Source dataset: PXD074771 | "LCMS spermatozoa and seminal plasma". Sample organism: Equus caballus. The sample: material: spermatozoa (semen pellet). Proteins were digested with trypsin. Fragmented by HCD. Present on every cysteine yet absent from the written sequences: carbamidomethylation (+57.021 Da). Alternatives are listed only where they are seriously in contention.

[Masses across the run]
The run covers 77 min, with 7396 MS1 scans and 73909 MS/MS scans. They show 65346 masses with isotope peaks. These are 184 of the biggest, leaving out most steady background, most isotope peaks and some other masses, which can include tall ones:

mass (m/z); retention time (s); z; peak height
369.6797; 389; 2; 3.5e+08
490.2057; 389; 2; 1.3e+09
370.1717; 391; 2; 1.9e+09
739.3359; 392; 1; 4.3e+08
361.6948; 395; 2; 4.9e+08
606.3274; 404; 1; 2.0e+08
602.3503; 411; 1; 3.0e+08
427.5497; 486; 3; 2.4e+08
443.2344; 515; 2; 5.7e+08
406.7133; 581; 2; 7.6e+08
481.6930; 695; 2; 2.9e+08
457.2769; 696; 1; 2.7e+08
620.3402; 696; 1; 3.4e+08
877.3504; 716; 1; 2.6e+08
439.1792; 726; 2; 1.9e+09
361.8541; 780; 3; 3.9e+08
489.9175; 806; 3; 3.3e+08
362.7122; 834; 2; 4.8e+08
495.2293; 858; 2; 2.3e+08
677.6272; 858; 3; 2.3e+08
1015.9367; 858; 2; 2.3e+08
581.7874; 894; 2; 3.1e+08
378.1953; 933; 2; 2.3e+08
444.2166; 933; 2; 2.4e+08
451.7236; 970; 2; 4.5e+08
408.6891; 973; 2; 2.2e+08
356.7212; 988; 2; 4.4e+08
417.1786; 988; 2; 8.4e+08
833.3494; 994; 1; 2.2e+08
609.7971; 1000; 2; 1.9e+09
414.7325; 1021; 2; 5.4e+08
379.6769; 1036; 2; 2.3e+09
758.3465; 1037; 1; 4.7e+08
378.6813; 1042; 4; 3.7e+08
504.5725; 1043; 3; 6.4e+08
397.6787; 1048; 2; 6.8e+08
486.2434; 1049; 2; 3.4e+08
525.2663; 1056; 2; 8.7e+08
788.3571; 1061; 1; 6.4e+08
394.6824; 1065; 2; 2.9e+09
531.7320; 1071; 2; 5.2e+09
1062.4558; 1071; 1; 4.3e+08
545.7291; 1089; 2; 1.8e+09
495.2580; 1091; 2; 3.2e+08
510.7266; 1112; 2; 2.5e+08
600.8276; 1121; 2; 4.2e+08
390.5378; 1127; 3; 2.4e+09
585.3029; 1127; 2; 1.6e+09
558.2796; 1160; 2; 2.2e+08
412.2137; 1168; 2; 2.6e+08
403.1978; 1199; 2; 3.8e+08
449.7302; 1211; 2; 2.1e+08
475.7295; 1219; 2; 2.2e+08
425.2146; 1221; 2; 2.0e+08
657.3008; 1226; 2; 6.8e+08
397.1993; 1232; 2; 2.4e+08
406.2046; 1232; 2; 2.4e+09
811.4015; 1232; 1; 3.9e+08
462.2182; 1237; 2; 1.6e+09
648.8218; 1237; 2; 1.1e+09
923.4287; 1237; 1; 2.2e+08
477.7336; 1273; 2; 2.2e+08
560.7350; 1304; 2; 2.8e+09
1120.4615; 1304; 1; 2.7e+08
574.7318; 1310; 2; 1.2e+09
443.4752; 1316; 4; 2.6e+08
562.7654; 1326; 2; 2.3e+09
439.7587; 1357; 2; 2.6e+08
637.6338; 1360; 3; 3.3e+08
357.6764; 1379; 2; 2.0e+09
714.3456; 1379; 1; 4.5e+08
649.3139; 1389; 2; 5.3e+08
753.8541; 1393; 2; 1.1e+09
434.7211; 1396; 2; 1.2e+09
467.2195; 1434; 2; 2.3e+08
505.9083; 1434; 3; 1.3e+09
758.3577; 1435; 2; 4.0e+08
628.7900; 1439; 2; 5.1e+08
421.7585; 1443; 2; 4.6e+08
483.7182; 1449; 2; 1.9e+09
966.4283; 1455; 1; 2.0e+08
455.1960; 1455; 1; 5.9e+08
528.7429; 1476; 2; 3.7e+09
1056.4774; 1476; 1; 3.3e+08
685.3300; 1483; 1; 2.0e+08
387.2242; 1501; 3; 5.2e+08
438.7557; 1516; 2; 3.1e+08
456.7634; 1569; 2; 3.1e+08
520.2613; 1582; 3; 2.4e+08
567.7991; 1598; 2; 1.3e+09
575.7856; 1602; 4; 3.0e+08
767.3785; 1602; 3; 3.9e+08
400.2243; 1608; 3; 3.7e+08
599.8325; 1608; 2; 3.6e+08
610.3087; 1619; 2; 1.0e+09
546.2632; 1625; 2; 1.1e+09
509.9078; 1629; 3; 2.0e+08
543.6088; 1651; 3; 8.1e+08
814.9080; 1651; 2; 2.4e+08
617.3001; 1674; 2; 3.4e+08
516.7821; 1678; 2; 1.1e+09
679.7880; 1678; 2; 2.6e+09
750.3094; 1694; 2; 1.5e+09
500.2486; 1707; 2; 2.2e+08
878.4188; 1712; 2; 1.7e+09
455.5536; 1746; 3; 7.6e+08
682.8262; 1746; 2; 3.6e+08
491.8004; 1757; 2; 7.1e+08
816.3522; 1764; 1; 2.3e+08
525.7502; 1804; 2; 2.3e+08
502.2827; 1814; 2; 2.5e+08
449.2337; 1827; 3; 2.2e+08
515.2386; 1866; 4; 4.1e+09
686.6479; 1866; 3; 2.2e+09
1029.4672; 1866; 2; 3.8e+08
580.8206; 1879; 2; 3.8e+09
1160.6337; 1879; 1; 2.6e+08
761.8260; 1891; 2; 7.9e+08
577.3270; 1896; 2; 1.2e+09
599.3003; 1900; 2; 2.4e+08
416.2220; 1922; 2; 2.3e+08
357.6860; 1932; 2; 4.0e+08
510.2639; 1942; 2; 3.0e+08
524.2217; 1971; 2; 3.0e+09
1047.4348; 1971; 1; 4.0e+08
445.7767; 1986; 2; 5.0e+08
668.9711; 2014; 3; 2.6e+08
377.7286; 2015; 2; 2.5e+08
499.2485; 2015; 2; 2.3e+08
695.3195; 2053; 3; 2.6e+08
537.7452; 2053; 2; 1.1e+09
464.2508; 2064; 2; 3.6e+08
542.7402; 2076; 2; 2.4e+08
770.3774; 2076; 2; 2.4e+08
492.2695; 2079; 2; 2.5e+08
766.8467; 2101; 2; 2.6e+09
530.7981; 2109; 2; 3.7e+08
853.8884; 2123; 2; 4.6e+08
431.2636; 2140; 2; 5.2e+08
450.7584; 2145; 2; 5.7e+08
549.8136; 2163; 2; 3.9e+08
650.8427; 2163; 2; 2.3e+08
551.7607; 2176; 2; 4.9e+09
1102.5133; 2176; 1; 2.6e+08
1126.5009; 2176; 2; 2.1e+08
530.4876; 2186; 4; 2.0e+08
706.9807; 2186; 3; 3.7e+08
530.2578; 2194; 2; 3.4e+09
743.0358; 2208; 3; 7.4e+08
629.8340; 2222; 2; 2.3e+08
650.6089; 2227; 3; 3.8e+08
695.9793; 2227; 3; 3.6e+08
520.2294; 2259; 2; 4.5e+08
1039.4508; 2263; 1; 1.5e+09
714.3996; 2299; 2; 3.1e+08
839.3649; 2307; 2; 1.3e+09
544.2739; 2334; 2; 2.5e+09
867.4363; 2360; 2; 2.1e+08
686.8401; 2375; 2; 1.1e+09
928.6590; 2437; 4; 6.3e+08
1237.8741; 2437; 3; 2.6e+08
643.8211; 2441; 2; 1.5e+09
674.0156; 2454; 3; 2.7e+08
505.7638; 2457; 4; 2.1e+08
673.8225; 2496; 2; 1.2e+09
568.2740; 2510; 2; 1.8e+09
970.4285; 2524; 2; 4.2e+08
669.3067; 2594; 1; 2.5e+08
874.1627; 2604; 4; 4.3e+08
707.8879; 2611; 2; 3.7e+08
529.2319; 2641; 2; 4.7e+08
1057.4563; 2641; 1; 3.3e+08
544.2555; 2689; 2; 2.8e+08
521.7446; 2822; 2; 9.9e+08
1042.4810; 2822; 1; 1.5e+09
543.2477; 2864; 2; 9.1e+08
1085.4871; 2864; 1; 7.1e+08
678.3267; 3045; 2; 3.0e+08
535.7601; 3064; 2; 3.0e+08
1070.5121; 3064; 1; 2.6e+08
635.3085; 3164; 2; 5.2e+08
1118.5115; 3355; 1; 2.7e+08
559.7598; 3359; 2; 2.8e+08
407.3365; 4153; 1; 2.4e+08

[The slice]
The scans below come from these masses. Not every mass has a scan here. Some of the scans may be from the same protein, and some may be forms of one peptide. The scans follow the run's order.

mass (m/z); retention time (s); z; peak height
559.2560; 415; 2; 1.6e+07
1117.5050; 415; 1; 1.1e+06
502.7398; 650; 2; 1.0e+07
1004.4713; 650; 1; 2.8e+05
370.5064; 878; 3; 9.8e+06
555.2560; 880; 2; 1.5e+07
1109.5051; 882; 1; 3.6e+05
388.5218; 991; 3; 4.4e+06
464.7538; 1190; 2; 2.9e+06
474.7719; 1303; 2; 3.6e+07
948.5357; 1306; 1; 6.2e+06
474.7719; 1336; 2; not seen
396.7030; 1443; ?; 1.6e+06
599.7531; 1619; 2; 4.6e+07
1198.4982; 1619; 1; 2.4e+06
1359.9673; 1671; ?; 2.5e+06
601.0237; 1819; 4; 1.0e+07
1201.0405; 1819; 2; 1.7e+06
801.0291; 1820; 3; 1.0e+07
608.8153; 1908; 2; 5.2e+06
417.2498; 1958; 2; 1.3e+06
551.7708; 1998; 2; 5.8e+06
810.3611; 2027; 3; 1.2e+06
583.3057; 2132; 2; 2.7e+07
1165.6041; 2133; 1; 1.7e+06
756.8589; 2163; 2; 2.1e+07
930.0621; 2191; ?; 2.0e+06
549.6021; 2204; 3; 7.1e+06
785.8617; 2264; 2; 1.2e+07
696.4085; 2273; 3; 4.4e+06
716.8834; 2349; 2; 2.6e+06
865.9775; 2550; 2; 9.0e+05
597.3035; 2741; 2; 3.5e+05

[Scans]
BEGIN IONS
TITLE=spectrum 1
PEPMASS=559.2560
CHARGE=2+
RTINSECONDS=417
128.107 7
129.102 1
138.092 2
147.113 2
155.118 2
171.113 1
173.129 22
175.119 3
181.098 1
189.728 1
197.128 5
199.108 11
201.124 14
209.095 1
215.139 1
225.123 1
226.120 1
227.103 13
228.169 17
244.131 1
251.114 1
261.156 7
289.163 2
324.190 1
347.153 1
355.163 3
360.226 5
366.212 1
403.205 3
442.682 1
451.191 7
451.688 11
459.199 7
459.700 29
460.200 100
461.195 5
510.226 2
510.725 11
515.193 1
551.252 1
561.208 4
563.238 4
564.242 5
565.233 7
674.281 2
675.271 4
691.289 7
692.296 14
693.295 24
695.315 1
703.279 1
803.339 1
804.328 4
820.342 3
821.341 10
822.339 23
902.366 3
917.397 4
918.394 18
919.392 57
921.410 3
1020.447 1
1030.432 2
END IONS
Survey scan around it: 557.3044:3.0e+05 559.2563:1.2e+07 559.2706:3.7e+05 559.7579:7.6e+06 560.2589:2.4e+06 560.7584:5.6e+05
Best match: VTPEQCNNR
Probability: 90%
Protein: Trefoil factor 3 (TFF3, F7DVQ8)
Annotation: 175.119 -> y1 +R; 289.163 -> y2 +N; 403.205 -> y3 +N; 563.238 -> y4 +C; 691.289 -> y5 +Q; 820.342 -> y6 +E; 917.397 -> y7 +P; 459.199 -> y7++; 201.124 -> b2 +VT; 173.129 -> a2

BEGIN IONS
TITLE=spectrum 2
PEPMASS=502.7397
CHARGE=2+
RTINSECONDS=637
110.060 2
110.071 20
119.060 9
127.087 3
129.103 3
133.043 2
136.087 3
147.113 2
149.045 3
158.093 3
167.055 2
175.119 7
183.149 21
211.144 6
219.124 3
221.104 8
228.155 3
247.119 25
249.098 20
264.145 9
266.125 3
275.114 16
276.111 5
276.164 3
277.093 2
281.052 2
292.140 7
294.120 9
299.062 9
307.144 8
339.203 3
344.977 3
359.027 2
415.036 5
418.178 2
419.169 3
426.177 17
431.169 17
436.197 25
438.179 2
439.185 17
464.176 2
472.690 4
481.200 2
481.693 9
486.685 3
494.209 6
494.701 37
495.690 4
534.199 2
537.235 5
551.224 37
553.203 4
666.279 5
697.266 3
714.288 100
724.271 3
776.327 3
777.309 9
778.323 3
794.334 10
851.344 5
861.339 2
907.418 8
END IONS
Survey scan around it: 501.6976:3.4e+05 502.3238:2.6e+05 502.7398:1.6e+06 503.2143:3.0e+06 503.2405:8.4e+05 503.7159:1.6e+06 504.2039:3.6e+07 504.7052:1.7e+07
Best match: PLQETECK
Probability: 90%
Protein: Trefoil factor 3 (TFF3, F7DVQ8)
Annotation: 147.113 -> y1 +K; 307.144 -> y2 +C; 537.235 -> y4 +TE; 666.279 -> y5 +E; 794.334 -> y6 +Q; 907.418 -> y7 +L; 211.144 -> b2 +PL; 339.203 -> b3 +Q; 129.103 -> y1-H2O; 418.178 -> y3-H2O; 776.327 -> y6-H2O; 777.309 -> y6-NH3; 183.149 -> a2; 133.043 -> imm(C(cam))

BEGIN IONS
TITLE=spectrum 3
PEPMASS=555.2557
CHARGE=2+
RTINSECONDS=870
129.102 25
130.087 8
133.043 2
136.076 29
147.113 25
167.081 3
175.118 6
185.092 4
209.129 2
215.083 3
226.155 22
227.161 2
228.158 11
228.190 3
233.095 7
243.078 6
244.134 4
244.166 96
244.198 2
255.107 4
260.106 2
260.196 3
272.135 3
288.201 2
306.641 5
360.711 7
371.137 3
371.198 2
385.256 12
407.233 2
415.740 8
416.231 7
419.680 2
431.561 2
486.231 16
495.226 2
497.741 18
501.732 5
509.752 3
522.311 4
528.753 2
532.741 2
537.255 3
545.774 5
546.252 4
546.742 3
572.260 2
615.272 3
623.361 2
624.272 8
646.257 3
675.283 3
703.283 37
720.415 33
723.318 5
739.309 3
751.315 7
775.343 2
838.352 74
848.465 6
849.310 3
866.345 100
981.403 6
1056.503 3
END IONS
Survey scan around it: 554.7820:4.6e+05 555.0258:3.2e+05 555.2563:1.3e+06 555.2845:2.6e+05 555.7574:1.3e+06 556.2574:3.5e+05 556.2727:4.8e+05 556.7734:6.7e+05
Best match: DRVDCGYPK
Probability: 99%
Protein: Trefoil factor 3 (TFF3, F7DVQ8)
Annotation: 147.113 -> y1 +K; 244.166 -> y2 +P; 407.233 -> y3 +Y; 624.272 -> y5 +CG; 739.309 -> y6 +D; 497.741 -> y8++ +RV; 272.135 -> b2 +DR; 371.198 -> b3 +V; 486.231 -> b4 +D; 646.257 -> b5 +C; 703.283 -> b6 +G; 866.345 -> b7 +Y; 129.102 -> y1-H2O; 130.087 -> y1-NH3; 226.155 -> y2-H2O; 255.107 -> b2-NH3; 849.310 -> b7-NH3; 675.283 -> a6; 838.352 -> a7; 546.252 -> parent-H2O++; 546.742 -> parent-NH3++; 133.043 -> imm(C(cam)); 136.076 -> imm(Y)

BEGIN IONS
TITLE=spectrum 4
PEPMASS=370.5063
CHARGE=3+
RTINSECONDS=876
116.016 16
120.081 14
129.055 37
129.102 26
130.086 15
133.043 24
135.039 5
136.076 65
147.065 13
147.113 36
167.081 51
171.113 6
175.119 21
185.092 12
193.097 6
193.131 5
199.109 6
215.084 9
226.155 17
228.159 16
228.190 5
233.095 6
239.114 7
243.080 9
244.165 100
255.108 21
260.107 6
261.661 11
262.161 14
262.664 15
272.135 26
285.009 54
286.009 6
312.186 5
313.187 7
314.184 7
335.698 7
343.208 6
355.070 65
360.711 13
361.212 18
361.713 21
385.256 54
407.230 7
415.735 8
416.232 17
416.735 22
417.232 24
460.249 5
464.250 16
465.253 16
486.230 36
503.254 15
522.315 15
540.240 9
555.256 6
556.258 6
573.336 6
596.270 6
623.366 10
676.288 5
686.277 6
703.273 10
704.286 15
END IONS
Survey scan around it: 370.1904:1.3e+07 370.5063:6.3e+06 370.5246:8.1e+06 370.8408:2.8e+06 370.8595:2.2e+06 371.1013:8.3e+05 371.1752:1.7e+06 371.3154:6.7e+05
Same neutral mass as scan 3, in a different charge state and at about the same time. Shared peaks include that scan's b2, b4, y1, y2 and y3.
Best match: DRVDCGYPK
Probability: 99%
Protein: Trefoil factor 3 (TFF3, F7DVQ8)
Annotation: 147.113 -> y1 +K; 244.165 -> y2 +P; 407.230 -> y3 +Y; 464.250 -> y4 +G; 272.135 -> b2 +DR; 486.230 -> b4 +VD; 129.102 -> y1-H2O; 130.086 -> y1-NH3; 226.155 -> y2-H2O; 255.108 -> b2-NH3; 343.208 -> a3; 555.256 -> parent++; 133.043 -> imm(C(cam)); 136.076 -> imm(Y)

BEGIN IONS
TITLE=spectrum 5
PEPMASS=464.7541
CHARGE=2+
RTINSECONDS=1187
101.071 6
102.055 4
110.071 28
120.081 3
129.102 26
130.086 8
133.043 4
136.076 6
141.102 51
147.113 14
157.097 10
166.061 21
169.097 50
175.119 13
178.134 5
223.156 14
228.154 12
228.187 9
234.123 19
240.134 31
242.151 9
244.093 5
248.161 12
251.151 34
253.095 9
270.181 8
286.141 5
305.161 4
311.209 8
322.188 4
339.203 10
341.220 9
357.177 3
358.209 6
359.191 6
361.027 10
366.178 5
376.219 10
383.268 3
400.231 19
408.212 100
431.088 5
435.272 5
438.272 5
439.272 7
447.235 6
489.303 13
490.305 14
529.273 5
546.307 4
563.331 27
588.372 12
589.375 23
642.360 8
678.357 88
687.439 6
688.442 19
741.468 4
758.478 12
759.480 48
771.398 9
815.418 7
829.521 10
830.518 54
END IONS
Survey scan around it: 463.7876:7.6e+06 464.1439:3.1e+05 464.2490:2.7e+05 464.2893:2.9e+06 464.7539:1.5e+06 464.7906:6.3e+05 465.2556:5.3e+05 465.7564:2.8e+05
Best match: LHDQLFR
Probability: 99%
Protein: Actin related protein T3 (ACTRT3, A0A3Q2HJJ5)
Annotation: 175.119 -> y1 +R; 322.188 -> y2 +F; 435.272 -> y3 +L; 563.331 -> y4 +Q; 678.357 -> y5 +D; 815.418 -> y6 +H; 408.212 -> y6++; 251.151 -> b2 +LH; 366.178 -> b3 +D; 305.161 -> y2-NH3; 546.307 -> y4-NH3; 223.156 -> a2; 357.177 -> int. DQL; 101.071 -> imm(Q); 110.071 -> imm(H); 120.081 -> imm(F)

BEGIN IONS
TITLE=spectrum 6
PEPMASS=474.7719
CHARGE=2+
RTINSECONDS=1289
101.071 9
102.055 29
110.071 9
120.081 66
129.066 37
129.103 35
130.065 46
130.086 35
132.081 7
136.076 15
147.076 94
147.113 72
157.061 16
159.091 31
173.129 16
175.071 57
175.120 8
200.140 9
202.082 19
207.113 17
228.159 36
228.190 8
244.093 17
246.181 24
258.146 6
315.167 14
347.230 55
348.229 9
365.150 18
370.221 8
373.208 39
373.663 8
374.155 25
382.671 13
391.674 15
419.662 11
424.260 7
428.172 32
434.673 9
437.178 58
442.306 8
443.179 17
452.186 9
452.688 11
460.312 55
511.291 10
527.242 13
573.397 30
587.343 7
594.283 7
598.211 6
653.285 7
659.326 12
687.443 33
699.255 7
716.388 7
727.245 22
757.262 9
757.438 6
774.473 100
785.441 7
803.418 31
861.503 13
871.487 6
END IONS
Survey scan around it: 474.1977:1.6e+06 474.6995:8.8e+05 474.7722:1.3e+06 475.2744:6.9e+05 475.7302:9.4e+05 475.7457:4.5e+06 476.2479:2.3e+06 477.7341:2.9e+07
Best match: SSSNILTVK
Probability: 99%
Protein: CUB domain-containing protein (F6YF43)
Annotation: 147.113 -> y1 +K; 246.181 -> y2 +V; 347.230 -> y3 +T; 460.312 -> y4 +L; 573.397 -> y5 +I; 687.443 -> y6 +N; 774.473 -> y7 +S; 861.503 -> y8 +S; 175.071 -> b2 +SS; 129.103 -> y1-H2O; 130.086 -> y1-NH3; 442.306 -> y4-H2O; 157.061 -> b2-H2O; 244.093 -> b3-H2O; 147.076 -> a2; 202.082 -> int. SN; 315.167 -> int. SNI

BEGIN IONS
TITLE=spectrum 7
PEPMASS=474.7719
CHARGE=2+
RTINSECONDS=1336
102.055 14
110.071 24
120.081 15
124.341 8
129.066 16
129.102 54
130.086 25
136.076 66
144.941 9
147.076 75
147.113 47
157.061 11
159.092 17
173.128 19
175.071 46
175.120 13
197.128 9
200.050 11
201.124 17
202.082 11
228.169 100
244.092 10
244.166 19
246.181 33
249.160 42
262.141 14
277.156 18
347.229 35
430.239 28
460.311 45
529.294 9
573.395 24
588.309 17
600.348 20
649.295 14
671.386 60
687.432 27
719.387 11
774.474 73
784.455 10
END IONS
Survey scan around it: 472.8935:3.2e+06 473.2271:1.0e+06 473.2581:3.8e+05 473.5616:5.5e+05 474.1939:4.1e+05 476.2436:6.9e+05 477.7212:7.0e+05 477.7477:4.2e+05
Same precursor as scan 6. The peaks in common include scan 6's b2, y1, y2, y3, y4, y5, y6 and y7.
Best match: SSSNILTVK
Probability: 99%
Protein: CUB domain-containing protein (F6YF43)
Annotation: 147.113 -> y1 +K; 246.181 -> y2 +V; 347.229 -> y3 +T; 460.311 -> y4 +L; 573.395 -> y5 +I; 687.432 -> y6 +N; 774.474 -> y7 +S; 175.071 -> b2 +SS; 129.102 -> y1-H2O; 130.086 -> y1-NH3; 228.169 -> y2-H2O; 157.061 -> b2-H2O; 244.092 -> b3-H2O; 147.076 -> a2; 173.128 -> int. TV-CO; 201.124 -> int. TV; 202.082 -> int. SN

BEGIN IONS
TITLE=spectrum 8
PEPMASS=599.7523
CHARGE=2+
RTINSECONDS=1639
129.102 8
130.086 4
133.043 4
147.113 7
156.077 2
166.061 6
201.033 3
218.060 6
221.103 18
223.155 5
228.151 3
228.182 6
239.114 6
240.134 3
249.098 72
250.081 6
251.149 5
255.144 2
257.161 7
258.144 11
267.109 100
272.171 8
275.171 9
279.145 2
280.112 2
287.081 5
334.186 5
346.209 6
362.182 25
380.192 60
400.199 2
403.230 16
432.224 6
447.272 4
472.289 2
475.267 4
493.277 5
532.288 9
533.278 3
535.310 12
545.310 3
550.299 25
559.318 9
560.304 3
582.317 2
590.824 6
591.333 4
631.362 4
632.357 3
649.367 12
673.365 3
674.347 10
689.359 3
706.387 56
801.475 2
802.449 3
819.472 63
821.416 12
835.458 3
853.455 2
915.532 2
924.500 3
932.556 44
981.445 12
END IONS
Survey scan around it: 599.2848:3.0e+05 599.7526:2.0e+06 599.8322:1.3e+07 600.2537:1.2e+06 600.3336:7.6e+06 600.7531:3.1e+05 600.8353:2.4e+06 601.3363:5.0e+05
Best match: GCCFDSSIPR
Probability: 90%
Protein: Trefoil factor 3 (TFF3, F7DVQ8)
Annotation: 272.171 -> y2 +PR; 472.289 -> y4 +SI; 559.318 -> y5 +S; 674.347 -> y6 +D; 821.416 -> y7 +F; 981.445 -> y8 +C; 218.060 -> b2 +GC; 255.144 -> y2-NH3; 133.043 -> imm(C(cam))
Probable second peptide in the scan: EHIIGVFGAQK [z=2] - 147.113 -> y1; 267.109 -> b2; 275.171 -> y2; 346.209 -> y3; 380.192 -> b3; 403.230 -> y4; 493.277 -> b4; 550.299 -> b5; 649.367 -> b6; 706.387 -> y7; 819.472 -> y8; 853.455 -> b8; 924.500 -> b9; 932.556 -> y9

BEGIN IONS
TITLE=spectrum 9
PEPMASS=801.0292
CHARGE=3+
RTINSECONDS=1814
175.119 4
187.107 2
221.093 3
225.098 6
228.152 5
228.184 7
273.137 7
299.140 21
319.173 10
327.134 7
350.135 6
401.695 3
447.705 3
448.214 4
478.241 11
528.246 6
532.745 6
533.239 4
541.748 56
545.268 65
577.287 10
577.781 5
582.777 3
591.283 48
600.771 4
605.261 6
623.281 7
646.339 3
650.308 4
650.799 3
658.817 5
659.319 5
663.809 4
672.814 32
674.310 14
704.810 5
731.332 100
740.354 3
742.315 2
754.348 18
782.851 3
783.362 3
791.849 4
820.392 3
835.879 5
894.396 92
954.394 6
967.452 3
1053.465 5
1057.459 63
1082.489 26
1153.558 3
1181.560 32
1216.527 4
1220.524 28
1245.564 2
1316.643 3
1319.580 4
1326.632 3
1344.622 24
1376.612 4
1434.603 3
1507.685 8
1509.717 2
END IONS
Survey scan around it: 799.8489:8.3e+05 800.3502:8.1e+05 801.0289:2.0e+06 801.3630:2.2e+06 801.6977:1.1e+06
Best match: KPDHPASSFDVYYYGEPEGSR
Probability: 99%
Protein: CUB domain-containing protein (F6YF43)
Annotation: 175.119 -> y1 +R; 319.173 -> y3 +GS; 448.214 -> y4 +E; 545.268 -> y5 +P; 273.137 -> y5++; 674.310 -> y6 +E; 731.332 -> y7 +G; 894.396 -> y8 +Y; 447.705 -> y8++; 1057.459 -> y9 +Y; 1220.524 -> y10 +Y; 1319.580 -> y11 +V; 478.241 -> b4; 820.392 -> b8; 1082.489 -> b10 +FD; 541.748 -> b10++; 1181.560 -> b11 +V; 591.283 -> b11++; 1344.622 -> b12 +Y; 672.814 -> b12++; 1507.685 -> b13 +Y; 754.348 -> b13++; 835.879 -> b14++ +Y; 528.246 -> y5-NH3; 401.695 -> b8-H2O++; 532.745 -> b10-H2O++; 533.239 -> b10-NH3++; 663.809 -> b12-H2O++; 1153.558 -> a11; 221.093 -> int. YG; 299.140 -> int. YY-CO; 327.134 -> int. YY; 350.135 -> int. SFD

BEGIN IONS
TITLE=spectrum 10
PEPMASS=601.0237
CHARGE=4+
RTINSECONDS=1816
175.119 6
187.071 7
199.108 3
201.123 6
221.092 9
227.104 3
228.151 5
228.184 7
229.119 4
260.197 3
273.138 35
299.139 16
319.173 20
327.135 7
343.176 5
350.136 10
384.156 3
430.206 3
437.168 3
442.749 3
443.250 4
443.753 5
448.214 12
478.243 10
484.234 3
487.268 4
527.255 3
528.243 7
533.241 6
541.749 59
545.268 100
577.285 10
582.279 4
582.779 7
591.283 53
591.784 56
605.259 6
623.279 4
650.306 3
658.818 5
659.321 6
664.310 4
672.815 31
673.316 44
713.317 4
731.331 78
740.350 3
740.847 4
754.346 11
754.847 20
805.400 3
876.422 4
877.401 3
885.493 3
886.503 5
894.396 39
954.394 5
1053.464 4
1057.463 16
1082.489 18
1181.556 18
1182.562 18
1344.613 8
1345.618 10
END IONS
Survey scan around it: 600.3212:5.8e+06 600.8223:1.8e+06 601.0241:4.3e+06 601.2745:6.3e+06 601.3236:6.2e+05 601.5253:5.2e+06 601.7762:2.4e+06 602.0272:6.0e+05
The same neutral mass as scan 9, at another charge and at about the same time. The peaks in common include scan 9's y1, y3, y4, y5, y5++, y7, y8 and y9.
Best match: KPDHPASSFDVYYYGEPEGSR
Probability: 99%
Protein: CUB domain-containing protein (F6YF43)
Annotation: 175.119 -> y1 +R; 319.173 -> y3 +GS; 448.214 -> y4 +E; 545.268 -> y5 +P; 273.138 -> y5++; 731.331 -> y7 +GE; 894.396 -> y8 +Y; 1057.463 -> y9 +Y; 478.243 -> b4; 484.234 -> b9++; 1082.489 -> b10 +D; 541.749 -> b10++; 1181.556 -> b11 +V; 591.283 -> b11++; 1344.613 -> b12 +Y; 672.815 -> b12++; 754.346 -> b13++ +Y; 430.206 -> y4-H2O; 527.255 -> y5-H2O; 528.243 -> y5-NH3; 713.317 -> y7-H2O; 533.241 -> b10-NH3++; 582.279 -> b11-H2O++; 187.071 -> int. GE; 199.108 -> int. EP-CO; 221.092 -> int. YG; 227.104 -> int. EP; 299.139 -> int. YY-CO; 327.135 -> int. YY; 350.136 -> int. SFD; 384.156 -> int. YYG; 437.168 -> int. SSFD; 605.259 -> int. PASSFD; 591.784 -> b11++ isotope; 673.316 -> b12++ isotope; 754.847 -> b13++ isotope; 1182.562 -> b11 isotope; 1345.618 -> b12 isotope

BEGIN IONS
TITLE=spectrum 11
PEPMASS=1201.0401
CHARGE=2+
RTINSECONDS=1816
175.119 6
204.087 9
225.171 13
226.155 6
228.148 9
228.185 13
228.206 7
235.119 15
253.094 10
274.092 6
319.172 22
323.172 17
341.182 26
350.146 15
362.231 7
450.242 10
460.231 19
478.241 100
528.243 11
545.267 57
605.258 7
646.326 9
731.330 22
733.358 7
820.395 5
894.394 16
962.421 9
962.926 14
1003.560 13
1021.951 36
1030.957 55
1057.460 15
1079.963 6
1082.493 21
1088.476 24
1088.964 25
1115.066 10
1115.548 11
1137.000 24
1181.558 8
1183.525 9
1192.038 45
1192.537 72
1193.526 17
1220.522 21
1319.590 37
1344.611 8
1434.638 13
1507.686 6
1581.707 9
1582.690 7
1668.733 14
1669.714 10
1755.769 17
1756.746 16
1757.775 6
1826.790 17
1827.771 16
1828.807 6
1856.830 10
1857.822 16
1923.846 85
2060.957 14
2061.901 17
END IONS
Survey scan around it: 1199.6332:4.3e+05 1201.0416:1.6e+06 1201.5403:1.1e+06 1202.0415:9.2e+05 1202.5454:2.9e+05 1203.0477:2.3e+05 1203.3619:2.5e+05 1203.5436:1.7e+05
Same neutral mass as scan 10, at another charge and at about the same time. Shared peaks include that scan's b11, b12, y1, y3, y5, y7, y8 and y9.
Best match: KPDHPASSFDVYYYGEPEGSR
Probability: 99%
Protein: CUB domain-containing protein (F6YF43)
Annotation: 175.119 -> y1 +R; 319.172 -> y3 +GS; 545.267 -> y5 +PE; 731.330 -> y7 +GE; 894.394 -> y8 +Y; 1057.460 -> y9 +Y; 1220.522 -> y10 +Y; 1319.590 -> y11 +V; 1581.707 -> y13 +FD; 1668.733 -> y14 +S; 1755.769 -> y15 +S; 1826.790 -> y16 +A; 1923.846 -> y17 +P; 962.421 -> y17++; 1030.957 -> y18++ +H; 1088.476 -> y19++ +D; 1137.000 -> y20++ +P; 226.155 -> b2 +KP; 341.182 -> b3 +D; 478.241 -> b4 +H; 646.326 -> b6 +PA; 733.358 -> b7 +S; 820.395 -> b8 +S; 1082.493 -> b10 +FD; 1181.558 -> b11 +V; 1344.611 -> b12 +Y; 1507.686 -> b13 +Y; 1856.830 -> b16 +YGE; 528.243 -> y5-NH3; 1021.951 -> y18-H2O++; 1079.963 -> y19-NH3++; 323.172 -> b3-H2O; 460.231 -> b4-H2O; 1828.807 -> a16; 1192.038 -> parent-H2O++; 1192.537 -> parent-NH3++; 235.119 -> int. HP; 253.094 -> int. DH; 350.146 -> int. PDH; 605.258 -> int. PASSFD; 962.926 -> y17++ isotope; 1857.822 -> b16 isotope

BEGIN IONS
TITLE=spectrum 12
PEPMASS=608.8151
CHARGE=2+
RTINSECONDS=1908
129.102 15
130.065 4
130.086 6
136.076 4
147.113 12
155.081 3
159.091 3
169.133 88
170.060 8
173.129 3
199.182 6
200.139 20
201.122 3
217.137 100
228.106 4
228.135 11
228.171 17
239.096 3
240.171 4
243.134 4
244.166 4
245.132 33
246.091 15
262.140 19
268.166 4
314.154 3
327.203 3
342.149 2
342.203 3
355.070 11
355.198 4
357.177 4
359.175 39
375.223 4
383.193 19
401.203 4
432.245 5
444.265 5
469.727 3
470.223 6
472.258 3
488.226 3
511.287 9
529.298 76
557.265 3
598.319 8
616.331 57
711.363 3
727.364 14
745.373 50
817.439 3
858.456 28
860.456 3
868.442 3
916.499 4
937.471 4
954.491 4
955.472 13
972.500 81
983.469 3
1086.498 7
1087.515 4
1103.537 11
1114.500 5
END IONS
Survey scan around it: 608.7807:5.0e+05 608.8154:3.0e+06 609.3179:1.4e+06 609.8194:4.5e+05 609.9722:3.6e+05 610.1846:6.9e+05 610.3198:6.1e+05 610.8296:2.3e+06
Best match: LMNLESPGIDK
Probability: 99%
Protein: Actin related protein T3 (ACTRT3, A0A3Q2HJJ5)
Annotation: 147.113 -> y1 +K; 262.140 -> y2 +D; 375.223 -> y3 +I; 432.245 -> y4 +G; 529.298 -> y5 +P; 616.331 -> y6 +S; 745.373 -> y7 +E; 858.456 -> y8 +L; 972.500 -> y9 +N; 1103.537 -> y10 +M; 245.132 -> b2 +LM; 359.175 -> b3 +N; 472.258 -> b4 +L; 129.102 -> y1-H2O; 130.086 -> y1-NH3; 511.287 -> y5-H2O; 598.319 -> y6-H2O; 727.364 -> y7-H2O; 954.491 -> y9-H2O; 955.472 -> y9-NH3; 342.149 -> b3-NH3; 217.137 -> a2; 444.265 -> a4; 155.081 -> int. PG; 200.139 -> int. NL-CO; 228.135 -> int. NL; 243.134 -> int. LE; 246.091 -> int. MN; 268.166 -> int. PGI; 355.198 -> int. SPGI; 357.177 -> int. NLE; 383.193 -> int. PGID

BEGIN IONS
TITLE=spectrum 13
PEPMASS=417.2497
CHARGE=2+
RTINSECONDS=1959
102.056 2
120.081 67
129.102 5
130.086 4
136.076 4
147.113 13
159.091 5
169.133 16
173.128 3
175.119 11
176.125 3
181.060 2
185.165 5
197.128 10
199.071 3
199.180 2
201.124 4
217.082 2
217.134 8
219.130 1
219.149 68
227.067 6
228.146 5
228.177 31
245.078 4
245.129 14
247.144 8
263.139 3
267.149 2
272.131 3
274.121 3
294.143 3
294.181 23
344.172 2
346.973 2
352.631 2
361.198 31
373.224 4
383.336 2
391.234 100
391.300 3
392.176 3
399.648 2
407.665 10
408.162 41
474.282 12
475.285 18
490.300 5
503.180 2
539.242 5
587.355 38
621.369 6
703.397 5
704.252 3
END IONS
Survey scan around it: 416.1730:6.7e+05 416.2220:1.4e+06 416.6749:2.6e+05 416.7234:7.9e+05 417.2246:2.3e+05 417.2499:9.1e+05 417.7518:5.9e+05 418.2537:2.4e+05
Best match: FVPVPFK
Probability: 98%
Protein: BPI fold-containing family A member 1 (LOC100068890, F7AX88)
Annotation: 147.113 -> y1 +K; 294.181 -> y2 +F; 391.234 -> y3 +P; 490.300 -> y4 +V; 587.355 -> y5 +P; 247.144 -> b2 +FV; 129.102 -> y1-H2O; 130.086 -> y1-NH3; 373.224 -> y3-H2O; 219.149 -> a2; 169.133 -> int. VP-CO; 197.128 -> int. VP; 217.134 -> int. PF-CO; 245.129 -> int. PF; 120.081 -> imm(F)

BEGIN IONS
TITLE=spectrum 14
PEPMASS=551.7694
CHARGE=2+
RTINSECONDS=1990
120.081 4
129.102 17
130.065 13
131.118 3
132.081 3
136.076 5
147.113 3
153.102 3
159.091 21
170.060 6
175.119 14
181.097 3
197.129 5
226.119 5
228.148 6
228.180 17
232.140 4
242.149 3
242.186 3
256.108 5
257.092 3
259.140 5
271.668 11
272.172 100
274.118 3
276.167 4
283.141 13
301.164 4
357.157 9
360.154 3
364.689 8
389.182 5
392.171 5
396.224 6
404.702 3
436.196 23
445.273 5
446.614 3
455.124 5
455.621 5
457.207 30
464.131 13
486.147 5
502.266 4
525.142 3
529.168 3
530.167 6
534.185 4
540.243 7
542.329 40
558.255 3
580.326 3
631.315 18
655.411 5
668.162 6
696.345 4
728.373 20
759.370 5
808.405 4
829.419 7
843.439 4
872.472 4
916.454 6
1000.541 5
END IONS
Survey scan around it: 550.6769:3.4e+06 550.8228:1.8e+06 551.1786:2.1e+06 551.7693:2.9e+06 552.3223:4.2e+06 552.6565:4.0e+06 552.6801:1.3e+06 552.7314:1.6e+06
Best match: WSTPPFDPR
Probability: 99%
Protein: Cytochrome c oxidase subunit 6B2 (GARIN5B, A0A3Q2IBE6)
Annotation: 175.119 -> y1 +R; 272.172 -> y2 +P; 631.315 -> y5 +PFD; 728.373 -> y6 +P; 364.689 -> y6++; 829.419 -> y7 +T; 916.454 -> y8 +S; 274.118 -> b2 +WS; 256.108 -> b2-H2O; 357.157 -> b3-H2O; 360.154 -> int. PFD; 457.207 -> int. PPFD; 120.081 -> imm(F); 159.091 -> imm(W)
Probable second peptide in the scan: LKPQYLEQLPGQLK [z=3] - 147.113 -> y1; 242.186 -> b2; 445.273 -> y4; 542.329 -> y5; 655.411 -> y6; 1000.541 -> b8

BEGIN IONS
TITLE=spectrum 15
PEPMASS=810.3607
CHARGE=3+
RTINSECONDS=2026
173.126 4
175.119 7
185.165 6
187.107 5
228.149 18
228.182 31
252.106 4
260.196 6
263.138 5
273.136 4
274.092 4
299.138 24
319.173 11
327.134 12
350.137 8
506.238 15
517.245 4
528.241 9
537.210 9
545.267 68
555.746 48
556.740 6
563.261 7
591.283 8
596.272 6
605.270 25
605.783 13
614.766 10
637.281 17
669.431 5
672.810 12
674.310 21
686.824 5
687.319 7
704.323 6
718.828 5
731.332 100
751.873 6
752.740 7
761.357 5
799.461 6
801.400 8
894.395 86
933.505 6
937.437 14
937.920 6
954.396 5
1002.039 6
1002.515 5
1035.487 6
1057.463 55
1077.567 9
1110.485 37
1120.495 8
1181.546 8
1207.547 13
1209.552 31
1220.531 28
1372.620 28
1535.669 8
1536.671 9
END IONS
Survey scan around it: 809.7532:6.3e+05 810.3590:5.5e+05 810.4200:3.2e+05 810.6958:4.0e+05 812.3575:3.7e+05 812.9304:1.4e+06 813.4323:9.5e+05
Against scan 9, this peptide measures about 27.99 Da heavier. Recurring here: that scan's y3, y5, y5++, y6, y7, y8, y9 and y10. Shifted by that mass, divided by the ion's charge: scan 9's b4 to 506.238, b10 to 1110.485, b10++ to 555.746, b11 to 1209.552, b12 to 1372.620.
Best match: (fo)-KPDHPASSFDVYYYGEPEGSR
Probability: 75%
Protein: CUB domain-containing protein (F6YF43), if the peptide is right
Annotation: 175.119 -> y1 +R; 319.173 -> y3 +GS; 545.267 -> y5 +PE; 273.136 -> y5++; 674.310 -> y6 +E; 731.332 -> y7 +G; 894.395 -> y8 +Y; 1057.463 -> y9 +Y; 1220.531 -> y10 +Y; 506.238 -> b4; 761.357 -> b7 +PAS; 1110.485 -> b10 +SFD; 555.746 -> b10++; 1209.552 -> b11 +V; 1372.620 -> b12 +Y; 1535.669 -> b13 +Y; 528.241 -> y5-NH3; 596.272 -> b11-H2O++; 263.138 -> int. VY; 299.138 -> int. YY-CO; 327.134 -> int. YY; 350.137 -> int. SFD; 605.270 -> int. PDHPAS; 1536.671 -> b13 isotope

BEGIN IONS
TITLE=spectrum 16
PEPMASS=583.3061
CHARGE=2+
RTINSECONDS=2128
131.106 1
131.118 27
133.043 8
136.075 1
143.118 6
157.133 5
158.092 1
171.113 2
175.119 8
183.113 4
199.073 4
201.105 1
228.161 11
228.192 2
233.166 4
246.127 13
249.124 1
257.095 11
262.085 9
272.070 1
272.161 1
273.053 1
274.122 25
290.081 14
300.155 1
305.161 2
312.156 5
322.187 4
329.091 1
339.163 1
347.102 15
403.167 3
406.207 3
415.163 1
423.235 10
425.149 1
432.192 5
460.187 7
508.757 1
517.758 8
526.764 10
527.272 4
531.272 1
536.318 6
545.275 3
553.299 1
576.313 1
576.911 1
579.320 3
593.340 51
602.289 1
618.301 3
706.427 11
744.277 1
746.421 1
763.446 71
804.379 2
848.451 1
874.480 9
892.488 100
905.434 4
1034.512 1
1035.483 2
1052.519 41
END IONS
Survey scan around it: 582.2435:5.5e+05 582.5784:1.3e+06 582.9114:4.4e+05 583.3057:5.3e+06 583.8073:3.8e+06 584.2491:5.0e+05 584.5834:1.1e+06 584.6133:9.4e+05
Best match: ICEGLGLTFR
Probability: 99%
Protein: CUB domain-containing protein (F6YF43)
Annotation: 175.119 -> y1 +R; 322.187 -> y2 +F; 423.235 -> y3 +T; 536.318 -> y4 +L; 593.340 -> y5 +G; 706.427 -> y6 +L; 763.446 -> y7 +G; 892.488 -> y8 +E; 1052.519 -> y9 +C; 526.764 -> y9++; 274.122 -> b2 +IC; 403.167 -> b3 +E; 460.187 -> b4 +G; 158.092 -> y1-NH3; 305.161 -> y2-NH3; 406.207 -> y3-NH3; 576.313 -> y5-NH3; 746.421 -> y7-NH3; 874.480 -> y8-H2O; 1034.512 -> y9-H2O; 517.758 -> y9-H2O++; 246.127 -> a2; 432.192 -> a4; 143.118 -> int. GL-CO; 171.113 -> int. GL; 249.124 -> int. TF; 262.085 -> int. CE-CO; 272.070 -> int. CE-H2O; 272.161 -> int. GLT; 290.081 -> int. CE; 300.155 -> int. EGL; 329.091 -> int. CEG-H2O; 347.102 -> int. CEG; 133.043 -> imm(C(cam))

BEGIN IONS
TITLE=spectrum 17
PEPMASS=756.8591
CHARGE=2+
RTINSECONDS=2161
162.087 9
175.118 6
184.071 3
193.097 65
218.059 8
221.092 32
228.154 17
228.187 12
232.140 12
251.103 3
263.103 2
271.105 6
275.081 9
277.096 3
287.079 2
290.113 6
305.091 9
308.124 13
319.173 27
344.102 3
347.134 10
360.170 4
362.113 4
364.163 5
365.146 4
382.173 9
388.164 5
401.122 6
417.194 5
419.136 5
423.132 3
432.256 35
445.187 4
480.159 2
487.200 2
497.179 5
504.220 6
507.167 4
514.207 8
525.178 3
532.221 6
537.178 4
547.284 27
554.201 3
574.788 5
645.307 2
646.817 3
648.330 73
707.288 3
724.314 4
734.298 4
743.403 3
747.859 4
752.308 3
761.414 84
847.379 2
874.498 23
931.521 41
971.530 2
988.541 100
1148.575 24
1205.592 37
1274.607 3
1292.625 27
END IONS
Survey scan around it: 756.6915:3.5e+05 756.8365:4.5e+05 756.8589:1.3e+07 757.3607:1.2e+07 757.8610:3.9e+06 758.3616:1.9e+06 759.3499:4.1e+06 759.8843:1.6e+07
Best match: GYSGCGGLLTDLSGR
Probability: 99%
Protein: CUB domain-containing protein (F6YF43)
Annotation: 175.118 -> y1 +R; 232.140 -> y2 +G; 319.173 -> y3 +S; 432.256 -> y4 +L; 547.284 -> y5 +D; 648.330 -> y6 +T; 761.414 -> y7 +L; 874.498 -> y8 +L; 931.521 -> y9 +G; 988.541 -> y10 +G; 1148.575 -> y11 +C; 574.788 -> y11++; 1205.592 -> y12 +G; 1292.625 -> y13 +S; 646.817 -> y13++; 221.092 -> b2 +GY; 308.124 -> b3 +S; 365.146 -> b4 +G; 525.178 -> b5 +C; 752.308 -> b8 +GGL; 743.403 -> y7-H2O; 1274.607 -> y13-H2O; 290.113 -> b3-H2O; 347.134 -> b4-H2O; 507.167 -> b5-H2O; 734.298 -> b8-H2O; 847.379 -> b9-H2O; 193.097 -> a2; 497.179 -> a5; 747.859 -> parent-H2O++; 218.059 -> int. GC; 251.103 -> int. YS; 275.081 -> int. GCG; 287.079 -> int. SGC-H2O; 305.091 -> int. SGC; 362.113 -> int. SGCG; 388.164 -> int. CGGL

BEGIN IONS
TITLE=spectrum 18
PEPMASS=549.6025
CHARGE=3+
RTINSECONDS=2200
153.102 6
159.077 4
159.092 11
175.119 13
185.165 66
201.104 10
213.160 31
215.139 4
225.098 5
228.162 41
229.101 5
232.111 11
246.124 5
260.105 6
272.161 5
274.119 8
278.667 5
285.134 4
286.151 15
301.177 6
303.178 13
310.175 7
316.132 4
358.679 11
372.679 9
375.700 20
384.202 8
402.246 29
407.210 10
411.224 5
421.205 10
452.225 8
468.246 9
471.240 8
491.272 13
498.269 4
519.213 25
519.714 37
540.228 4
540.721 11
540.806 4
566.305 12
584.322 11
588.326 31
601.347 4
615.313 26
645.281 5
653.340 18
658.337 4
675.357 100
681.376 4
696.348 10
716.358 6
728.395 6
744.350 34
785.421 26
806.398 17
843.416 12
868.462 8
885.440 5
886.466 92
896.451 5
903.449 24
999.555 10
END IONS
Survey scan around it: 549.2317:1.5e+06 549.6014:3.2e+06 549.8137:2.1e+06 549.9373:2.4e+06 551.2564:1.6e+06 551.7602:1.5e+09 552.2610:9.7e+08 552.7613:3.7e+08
Best match: VFHSLCPMSWVQR
Probability: 99%
Protein: Cytochrome c oxidase subunit 6B2 (GARIN5B, A0A3Q2IBE6)
Annotation: 175.119 -> y1 +R; 303.178 -> y2 +Q; 402.246 -> y3 +V; 588.326 -> y4 +W; 675.357 -> y5 +S; 806.398 -> y6 +M; 903.449 -> y7 +P; 452.225 -> y7++; 384.202 -> b3 +VFH; 471.240 -> b4 +S; 584.322 -> b5 +L; 744.350 -> b6 +C; 372.679 -> b6++; 421.205 -> b7++ +P; 286.151 -> y2-NH3; 658.337 -> y5-NH3; 885.440 -> y7-H2O; 566.305 -> b5-H2O; 716.358 -> a6; 316.132 -> int. PMS; 159.092 -> imm(W)
Probable second peptide in the scan: VLTGIFGTYK [z=2] - 213.160 -> b2; 310.175 -> y2; 411.224 -> y3; 468.246 -> y4; 615.313 -> y5; 728.395 -> y6; 785.421 -> y7; 886.466 -> y8; 999.555 -> y9

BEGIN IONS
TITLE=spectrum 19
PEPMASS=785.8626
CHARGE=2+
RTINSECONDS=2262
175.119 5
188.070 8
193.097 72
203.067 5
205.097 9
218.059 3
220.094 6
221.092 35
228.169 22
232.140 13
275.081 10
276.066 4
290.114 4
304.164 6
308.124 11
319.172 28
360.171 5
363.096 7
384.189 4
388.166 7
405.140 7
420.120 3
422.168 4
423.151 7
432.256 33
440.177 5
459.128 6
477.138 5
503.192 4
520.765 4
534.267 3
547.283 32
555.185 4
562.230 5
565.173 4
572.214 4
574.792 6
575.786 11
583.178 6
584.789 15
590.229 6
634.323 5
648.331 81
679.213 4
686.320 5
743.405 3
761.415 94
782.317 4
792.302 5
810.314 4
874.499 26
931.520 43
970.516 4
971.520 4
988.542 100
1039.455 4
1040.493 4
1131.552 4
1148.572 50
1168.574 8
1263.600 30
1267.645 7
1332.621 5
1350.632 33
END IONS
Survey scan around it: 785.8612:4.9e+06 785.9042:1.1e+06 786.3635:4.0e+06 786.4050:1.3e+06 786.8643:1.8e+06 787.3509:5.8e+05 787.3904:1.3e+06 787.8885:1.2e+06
Best match: GYSDCGGLLTDLSGR
Probability: 99%
Protein: a variant or close relative of CUB domain-containing protein (F6YF43)
Annotation: 175.119 -> y1 +R; 232.140 -> y2 +G; 319.172 -> y3 +S; 432.256 -> y4 +L; 547.283 -> y5 +D; 648.331 -> y6 +T; 761.415 -> y7 +L; 874.499 -> y8 +L; 931.520 -> y9 +G; 988.542 -> y10 +G; 1148.572 -> y11 +C; 574.792 -> y11++; 1263.600 -> y12 +D; 1350.632 -> y13 +S; 221.092 -> b2 +GY; 308.124 -> b3 +S; 423.151 -> b4 +D; 583.178 -> b5 +C; 810.314 -> b8 +GGL; 743.405 -> y7-H2O; 971.520 -> y10-NH3; 1131.552 -> y11-NH3; 1332.621 -> y13-H2O; 290.114 -> b3-H2O; 405.140 -> b4-H2O; 565.173 -> b5-H2O; 679.213 -> b7-H2O; 792.302 -> b8-H2O; 193.097 -> a2; 555.185 -> a5; 782.317 -> a8; 203.067 -> int. SD; 218.059 -> int. CG; 275.081 -> int. CGG; 276.066 -> int. DC; 363.096 -> int. SDC; 388.166 -> int. CGGL; 420.120 -> int. SDCG

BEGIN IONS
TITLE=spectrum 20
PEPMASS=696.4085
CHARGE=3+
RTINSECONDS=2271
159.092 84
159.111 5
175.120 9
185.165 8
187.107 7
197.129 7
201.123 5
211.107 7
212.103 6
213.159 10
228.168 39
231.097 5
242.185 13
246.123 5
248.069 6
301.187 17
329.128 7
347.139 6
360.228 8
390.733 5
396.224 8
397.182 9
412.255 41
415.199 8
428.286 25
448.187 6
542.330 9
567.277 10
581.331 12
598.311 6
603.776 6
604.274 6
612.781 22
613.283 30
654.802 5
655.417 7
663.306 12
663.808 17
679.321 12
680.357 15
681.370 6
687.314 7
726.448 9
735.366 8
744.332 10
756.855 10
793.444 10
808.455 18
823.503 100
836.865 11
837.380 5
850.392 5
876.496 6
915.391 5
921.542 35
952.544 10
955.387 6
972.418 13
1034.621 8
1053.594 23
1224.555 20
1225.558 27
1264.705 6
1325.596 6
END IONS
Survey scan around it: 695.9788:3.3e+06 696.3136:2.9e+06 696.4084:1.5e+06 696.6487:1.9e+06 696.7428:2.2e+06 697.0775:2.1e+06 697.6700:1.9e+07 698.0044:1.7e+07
Best match: LKPSEGPVLITEPALNPLAK
Probability: 99%
Protein: Actin related protein T3 (ACTRT3, A0A3Q2HJJ5)
Annotation: 428.286 -> y4; 542.330 -> y5 +N; 655.417 -> y6 +L; 726.448 -> y7 +A; 823.503 -> y8 +P; 412.255 -> y8++; 952.544 -> y9 +E; 1053.594 -> y10 +T; 242.185 -> b2 +LK; 808.455 -> b8; 921.542 -> b9 +L; 1034.621 -> b10 +I; 1264.705 -> b12 +TE; 201.123 -> y2-NH3; 396.224 -> int. PALN; 567.277 -> int. PSEGPV

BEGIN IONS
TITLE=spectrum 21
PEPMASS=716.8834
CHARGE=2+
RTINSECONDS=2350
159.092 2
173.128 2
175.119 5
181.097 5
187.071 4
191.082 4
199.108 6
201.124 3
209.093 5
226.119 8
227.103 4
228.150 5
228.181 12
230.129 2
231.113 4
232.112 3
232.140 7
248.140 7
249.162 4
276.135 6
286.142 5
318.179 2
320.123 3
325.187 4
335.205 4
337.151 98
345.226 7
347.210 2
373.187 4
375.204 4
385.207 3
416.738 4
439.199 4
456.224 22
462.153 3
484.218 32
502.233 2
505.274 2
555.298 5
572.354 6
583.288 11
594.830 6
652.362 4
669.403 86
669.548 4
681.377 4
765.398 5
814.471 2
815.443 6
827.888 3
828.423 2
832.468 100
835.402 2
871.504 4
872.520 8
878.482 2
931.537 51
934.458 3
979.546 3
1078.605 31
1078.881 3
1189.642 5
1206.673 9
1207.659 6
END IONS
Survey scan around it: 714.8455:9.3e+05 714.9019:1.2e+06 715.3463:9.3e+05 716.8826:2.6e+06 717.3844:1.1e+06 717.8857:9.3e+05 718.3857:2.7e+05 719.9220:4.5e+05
Best match: EPQFVYPNIIGR
Probability: 99%
Protein: Actin related protein T3 (ACTRT3, A0A3Q2HJJ5)
Annotation: 175.119 -> y1 +R; 232.140 -> y2 +G; 345.226 -> y3 +I; 572.354 -> y5 +NI; 669.403 -> y6 +P; 335.205 -> y6++; 832.468 -> y7 +Y; 416.738 -> y7++; 931.537 -> y8 +V; 1078.605 -> y9 +F; 1206.673 -> y10 +Q; 652.362 -> y11++ +P; 227.103 -> b2 +EP; 502.233 -> b4 +QF; 815.443 -> y7-NH3; 1189.642 -> y10-NH3; 209.093 -> b2-H2O; 337.151 -> b3-H2O; 484.218 -> b4-H2O; 583.288 -> b5-H2O; 199.108 -> a2; 226.119 -> int. PQ; 248.140 -> int. QF-CO; 276.135 -> int. QF; 325.187 -> int. PNI; 373.187 -> int. PQF; 375.204 -> int. QFV

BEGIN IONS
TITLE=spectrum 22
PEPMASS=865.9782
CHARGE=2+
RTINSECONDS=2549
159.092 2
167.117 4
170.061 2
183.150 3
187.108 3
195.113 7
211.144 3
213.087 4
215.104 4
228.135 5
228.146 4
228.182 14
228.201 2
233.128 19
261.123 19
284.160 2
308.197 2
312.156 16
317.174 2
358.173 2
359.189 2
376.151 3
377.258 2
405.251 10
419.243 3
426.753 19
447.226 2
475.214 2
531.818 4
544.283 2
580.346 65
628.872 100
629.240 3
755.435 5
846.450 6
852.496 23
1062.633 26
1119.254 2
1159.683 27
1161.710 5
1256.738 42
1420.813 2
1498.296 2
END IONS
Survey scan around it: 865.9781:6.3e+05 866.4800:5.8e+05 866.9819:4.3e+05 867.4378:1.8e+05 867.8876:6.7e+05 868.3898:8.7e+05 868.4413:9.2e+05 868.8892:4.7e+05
Best match: DVPYPPPLPPAVEAIR
Probability: 90%
Protein: Prostaglandin reductase 2 (PTGR2, F6T1P0)
Annotation: 755.435 -> y7; 852.496 -> y8 +P; 426.753 -> y8++; 1062.633 -> y10 +PL; 531.818 -> y10++; 1159.683 -> y11 +P; 580.346 -> y11++; 1256.738 -> y12 +P; 628.872 -> y12++; 215.104 -> b2 +DV; 312.156 -> b3 +P; 475.214 -> b4 +Y; 187.108 -> a2; 284.160 -> a3; 447.226 -> a4; 167.117 -> int. PP-CO; 183.150 -> int. PL-CO; 195.113 -> int. PP; 211.144 -> int. PL; 233.128 -> int. PY-CO; 261.123 -> int. PY; 308.197 -> int. PPL; 405.251 -> int. PPPL

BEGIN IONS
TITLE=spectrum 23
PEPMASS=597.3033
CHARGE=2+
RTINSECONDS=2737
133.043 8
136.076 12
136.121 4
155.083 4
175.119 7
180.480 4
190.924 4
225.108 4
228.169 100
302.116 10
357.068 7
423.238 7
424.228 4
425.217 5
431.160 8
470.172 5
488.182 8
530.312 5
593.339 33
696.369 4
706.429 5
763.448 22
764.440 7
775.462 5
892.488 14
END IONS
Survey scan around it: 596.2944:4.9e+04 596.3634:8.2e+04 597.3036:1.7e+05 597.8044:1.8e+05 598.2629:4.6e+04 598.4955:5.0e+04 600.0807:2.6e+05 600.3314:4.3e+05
Against scan 16, this peptide measures about 27.99 Da heavier. Shared peaks include scan 16's y1, y3, y5, y6, y7 and y8. Shifted by that mass: scan 16's b2 to 302.116, b3 to 431.160, b4 to 488.182.
Best match: (fo)-ICEGLGLTFR
Probability: 90%
Protein: CUB domain-containing protein (F6YF43)
Annotation: 175.119 -> y1 +R; 423.238 -> y3 +TF; 593.339 -> y5 +GL; 706.429 -> y6 +L; 763.448 -> y7 +G; 892.488 -> y8 +E; 302.116 -> b2 +(fo)-IC; 431.160 -> b3 +E; 488.182 -> b4 +G; 470.172 -> b4-H2O; 133.043 -> imm(C(cam))

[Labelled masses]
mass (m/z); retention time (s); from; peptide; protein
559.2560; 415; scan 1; VTPEQCNNR; TFF3
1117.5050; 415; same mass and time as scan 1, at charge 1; VTPEQCNNR; TFF3
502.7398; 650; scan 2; PLQETECK; TFF3
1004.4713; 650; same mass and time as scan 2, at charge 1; PLQETECK; TFF3
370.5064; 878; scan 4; DRVDCGYPK; TFF3
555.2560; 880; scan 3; DRVDCGYPK; TFF3
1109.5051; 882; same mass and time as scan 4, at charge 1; DRVDCGYPK; TFF3
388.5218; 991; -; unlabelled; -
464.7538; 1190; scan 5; LHDQLFR; ACTRT3
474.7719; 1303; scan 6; SSSNILTVK; CUB domain-containing protein (F6YF43)
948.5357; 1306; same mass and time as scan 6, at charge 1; SSSNILTVK; CUB domain-containing protein (F6YF43)
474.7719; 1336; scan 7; SSSNILTVK; CUB domain-containing protein (F6YF43)
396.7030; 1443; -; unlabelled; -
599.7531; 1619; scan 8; GCCFDSSIPR; TFF3
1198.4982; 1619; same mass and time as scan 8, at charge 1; GCCFDSSIPR; TFF3
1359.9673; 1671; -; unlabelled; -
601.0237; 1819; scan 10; KPDHPASSFDVYYYGEPEGSR; CUB domain-containing protein (F6YF43)
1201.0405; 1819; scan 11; KPDHPASSFDVYYYGEPEGSR; CUB domain-containing protein (F6YF43)
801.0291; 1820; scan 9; KPDHPASSFDVYYYGEPEGSR; CUB domain-containing protein (F6YF43)
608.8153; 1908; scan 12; LMNLESPGIDK; ACTRT3
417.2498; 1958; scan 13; FVPVPFK; BPI fold-containing family A member 1 (F7AX88)
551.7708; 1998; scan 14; WSTPPFDPR; GARIN5B
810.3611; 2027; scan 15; (fo)-KPDHPASSFDVYYYGEPEGSR (uncertain); CUB domain-containing protein (F6YF43), if the peptide is right
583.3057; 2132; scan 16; ICEGLGLTFR; CUB domain-containing protein (F6YF43)
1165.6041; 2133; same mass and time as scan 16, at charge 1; ICEGLGLTFR; CUB domain-containing protein (F6YF43)
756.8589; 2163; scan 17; GYSGCGGLLTDLSGR; CUB domain-containing protein (F6YF43)
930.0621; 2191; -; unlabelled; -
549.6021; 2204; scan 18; VFHSLCPMSWVQR; GARIN5B
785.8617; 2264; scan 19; GYSDCGGLLTDLSGR; a variant or close relative of CUB domain-containing protein (F6YF43)
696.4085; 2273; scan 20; LKPSEGPVLITEPALNPLAK; ACTRT3
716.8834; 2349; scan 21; EPQFVYPNIIGR; ACTRT3
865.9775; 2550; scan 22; DVPYPPPLPPAVEAIR; PTGR2
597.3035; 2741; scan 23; (fo)-ICEGLGLTFR; CUB domain-containing protein (F6YF43)

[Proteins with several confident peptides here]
- Scans 1, 2, 3, 4 and 8: 4 peptides of Trefoil factor 3 (TFF3, F7DVQ8). These scans cover residues 38-65 and 72-79 of its 80 residues.
- Scans 5, 12, 20 and 21: 4 peptides of Actin related protein T3 (ACTRT3, A0A3Q2HJJ5). These scans cover residues 26-37, 95-114, 247-253 and 263-273 of its 372 residues.
- Scans 6, 7, 9, 10, 11, 16, 17, 19 and 23: 5 peptides of CUB domain-containing protein (F6YF43) or of its close relatives. Scan 15 may belong here too.
- Scans 14 and 18: 2 peptides of Cytochrome c oxidase subunit 6B2 (GARIN5B, A0A3Q2IBE6). These scans cover residues 105-113 and 153-165 of its 179 residues.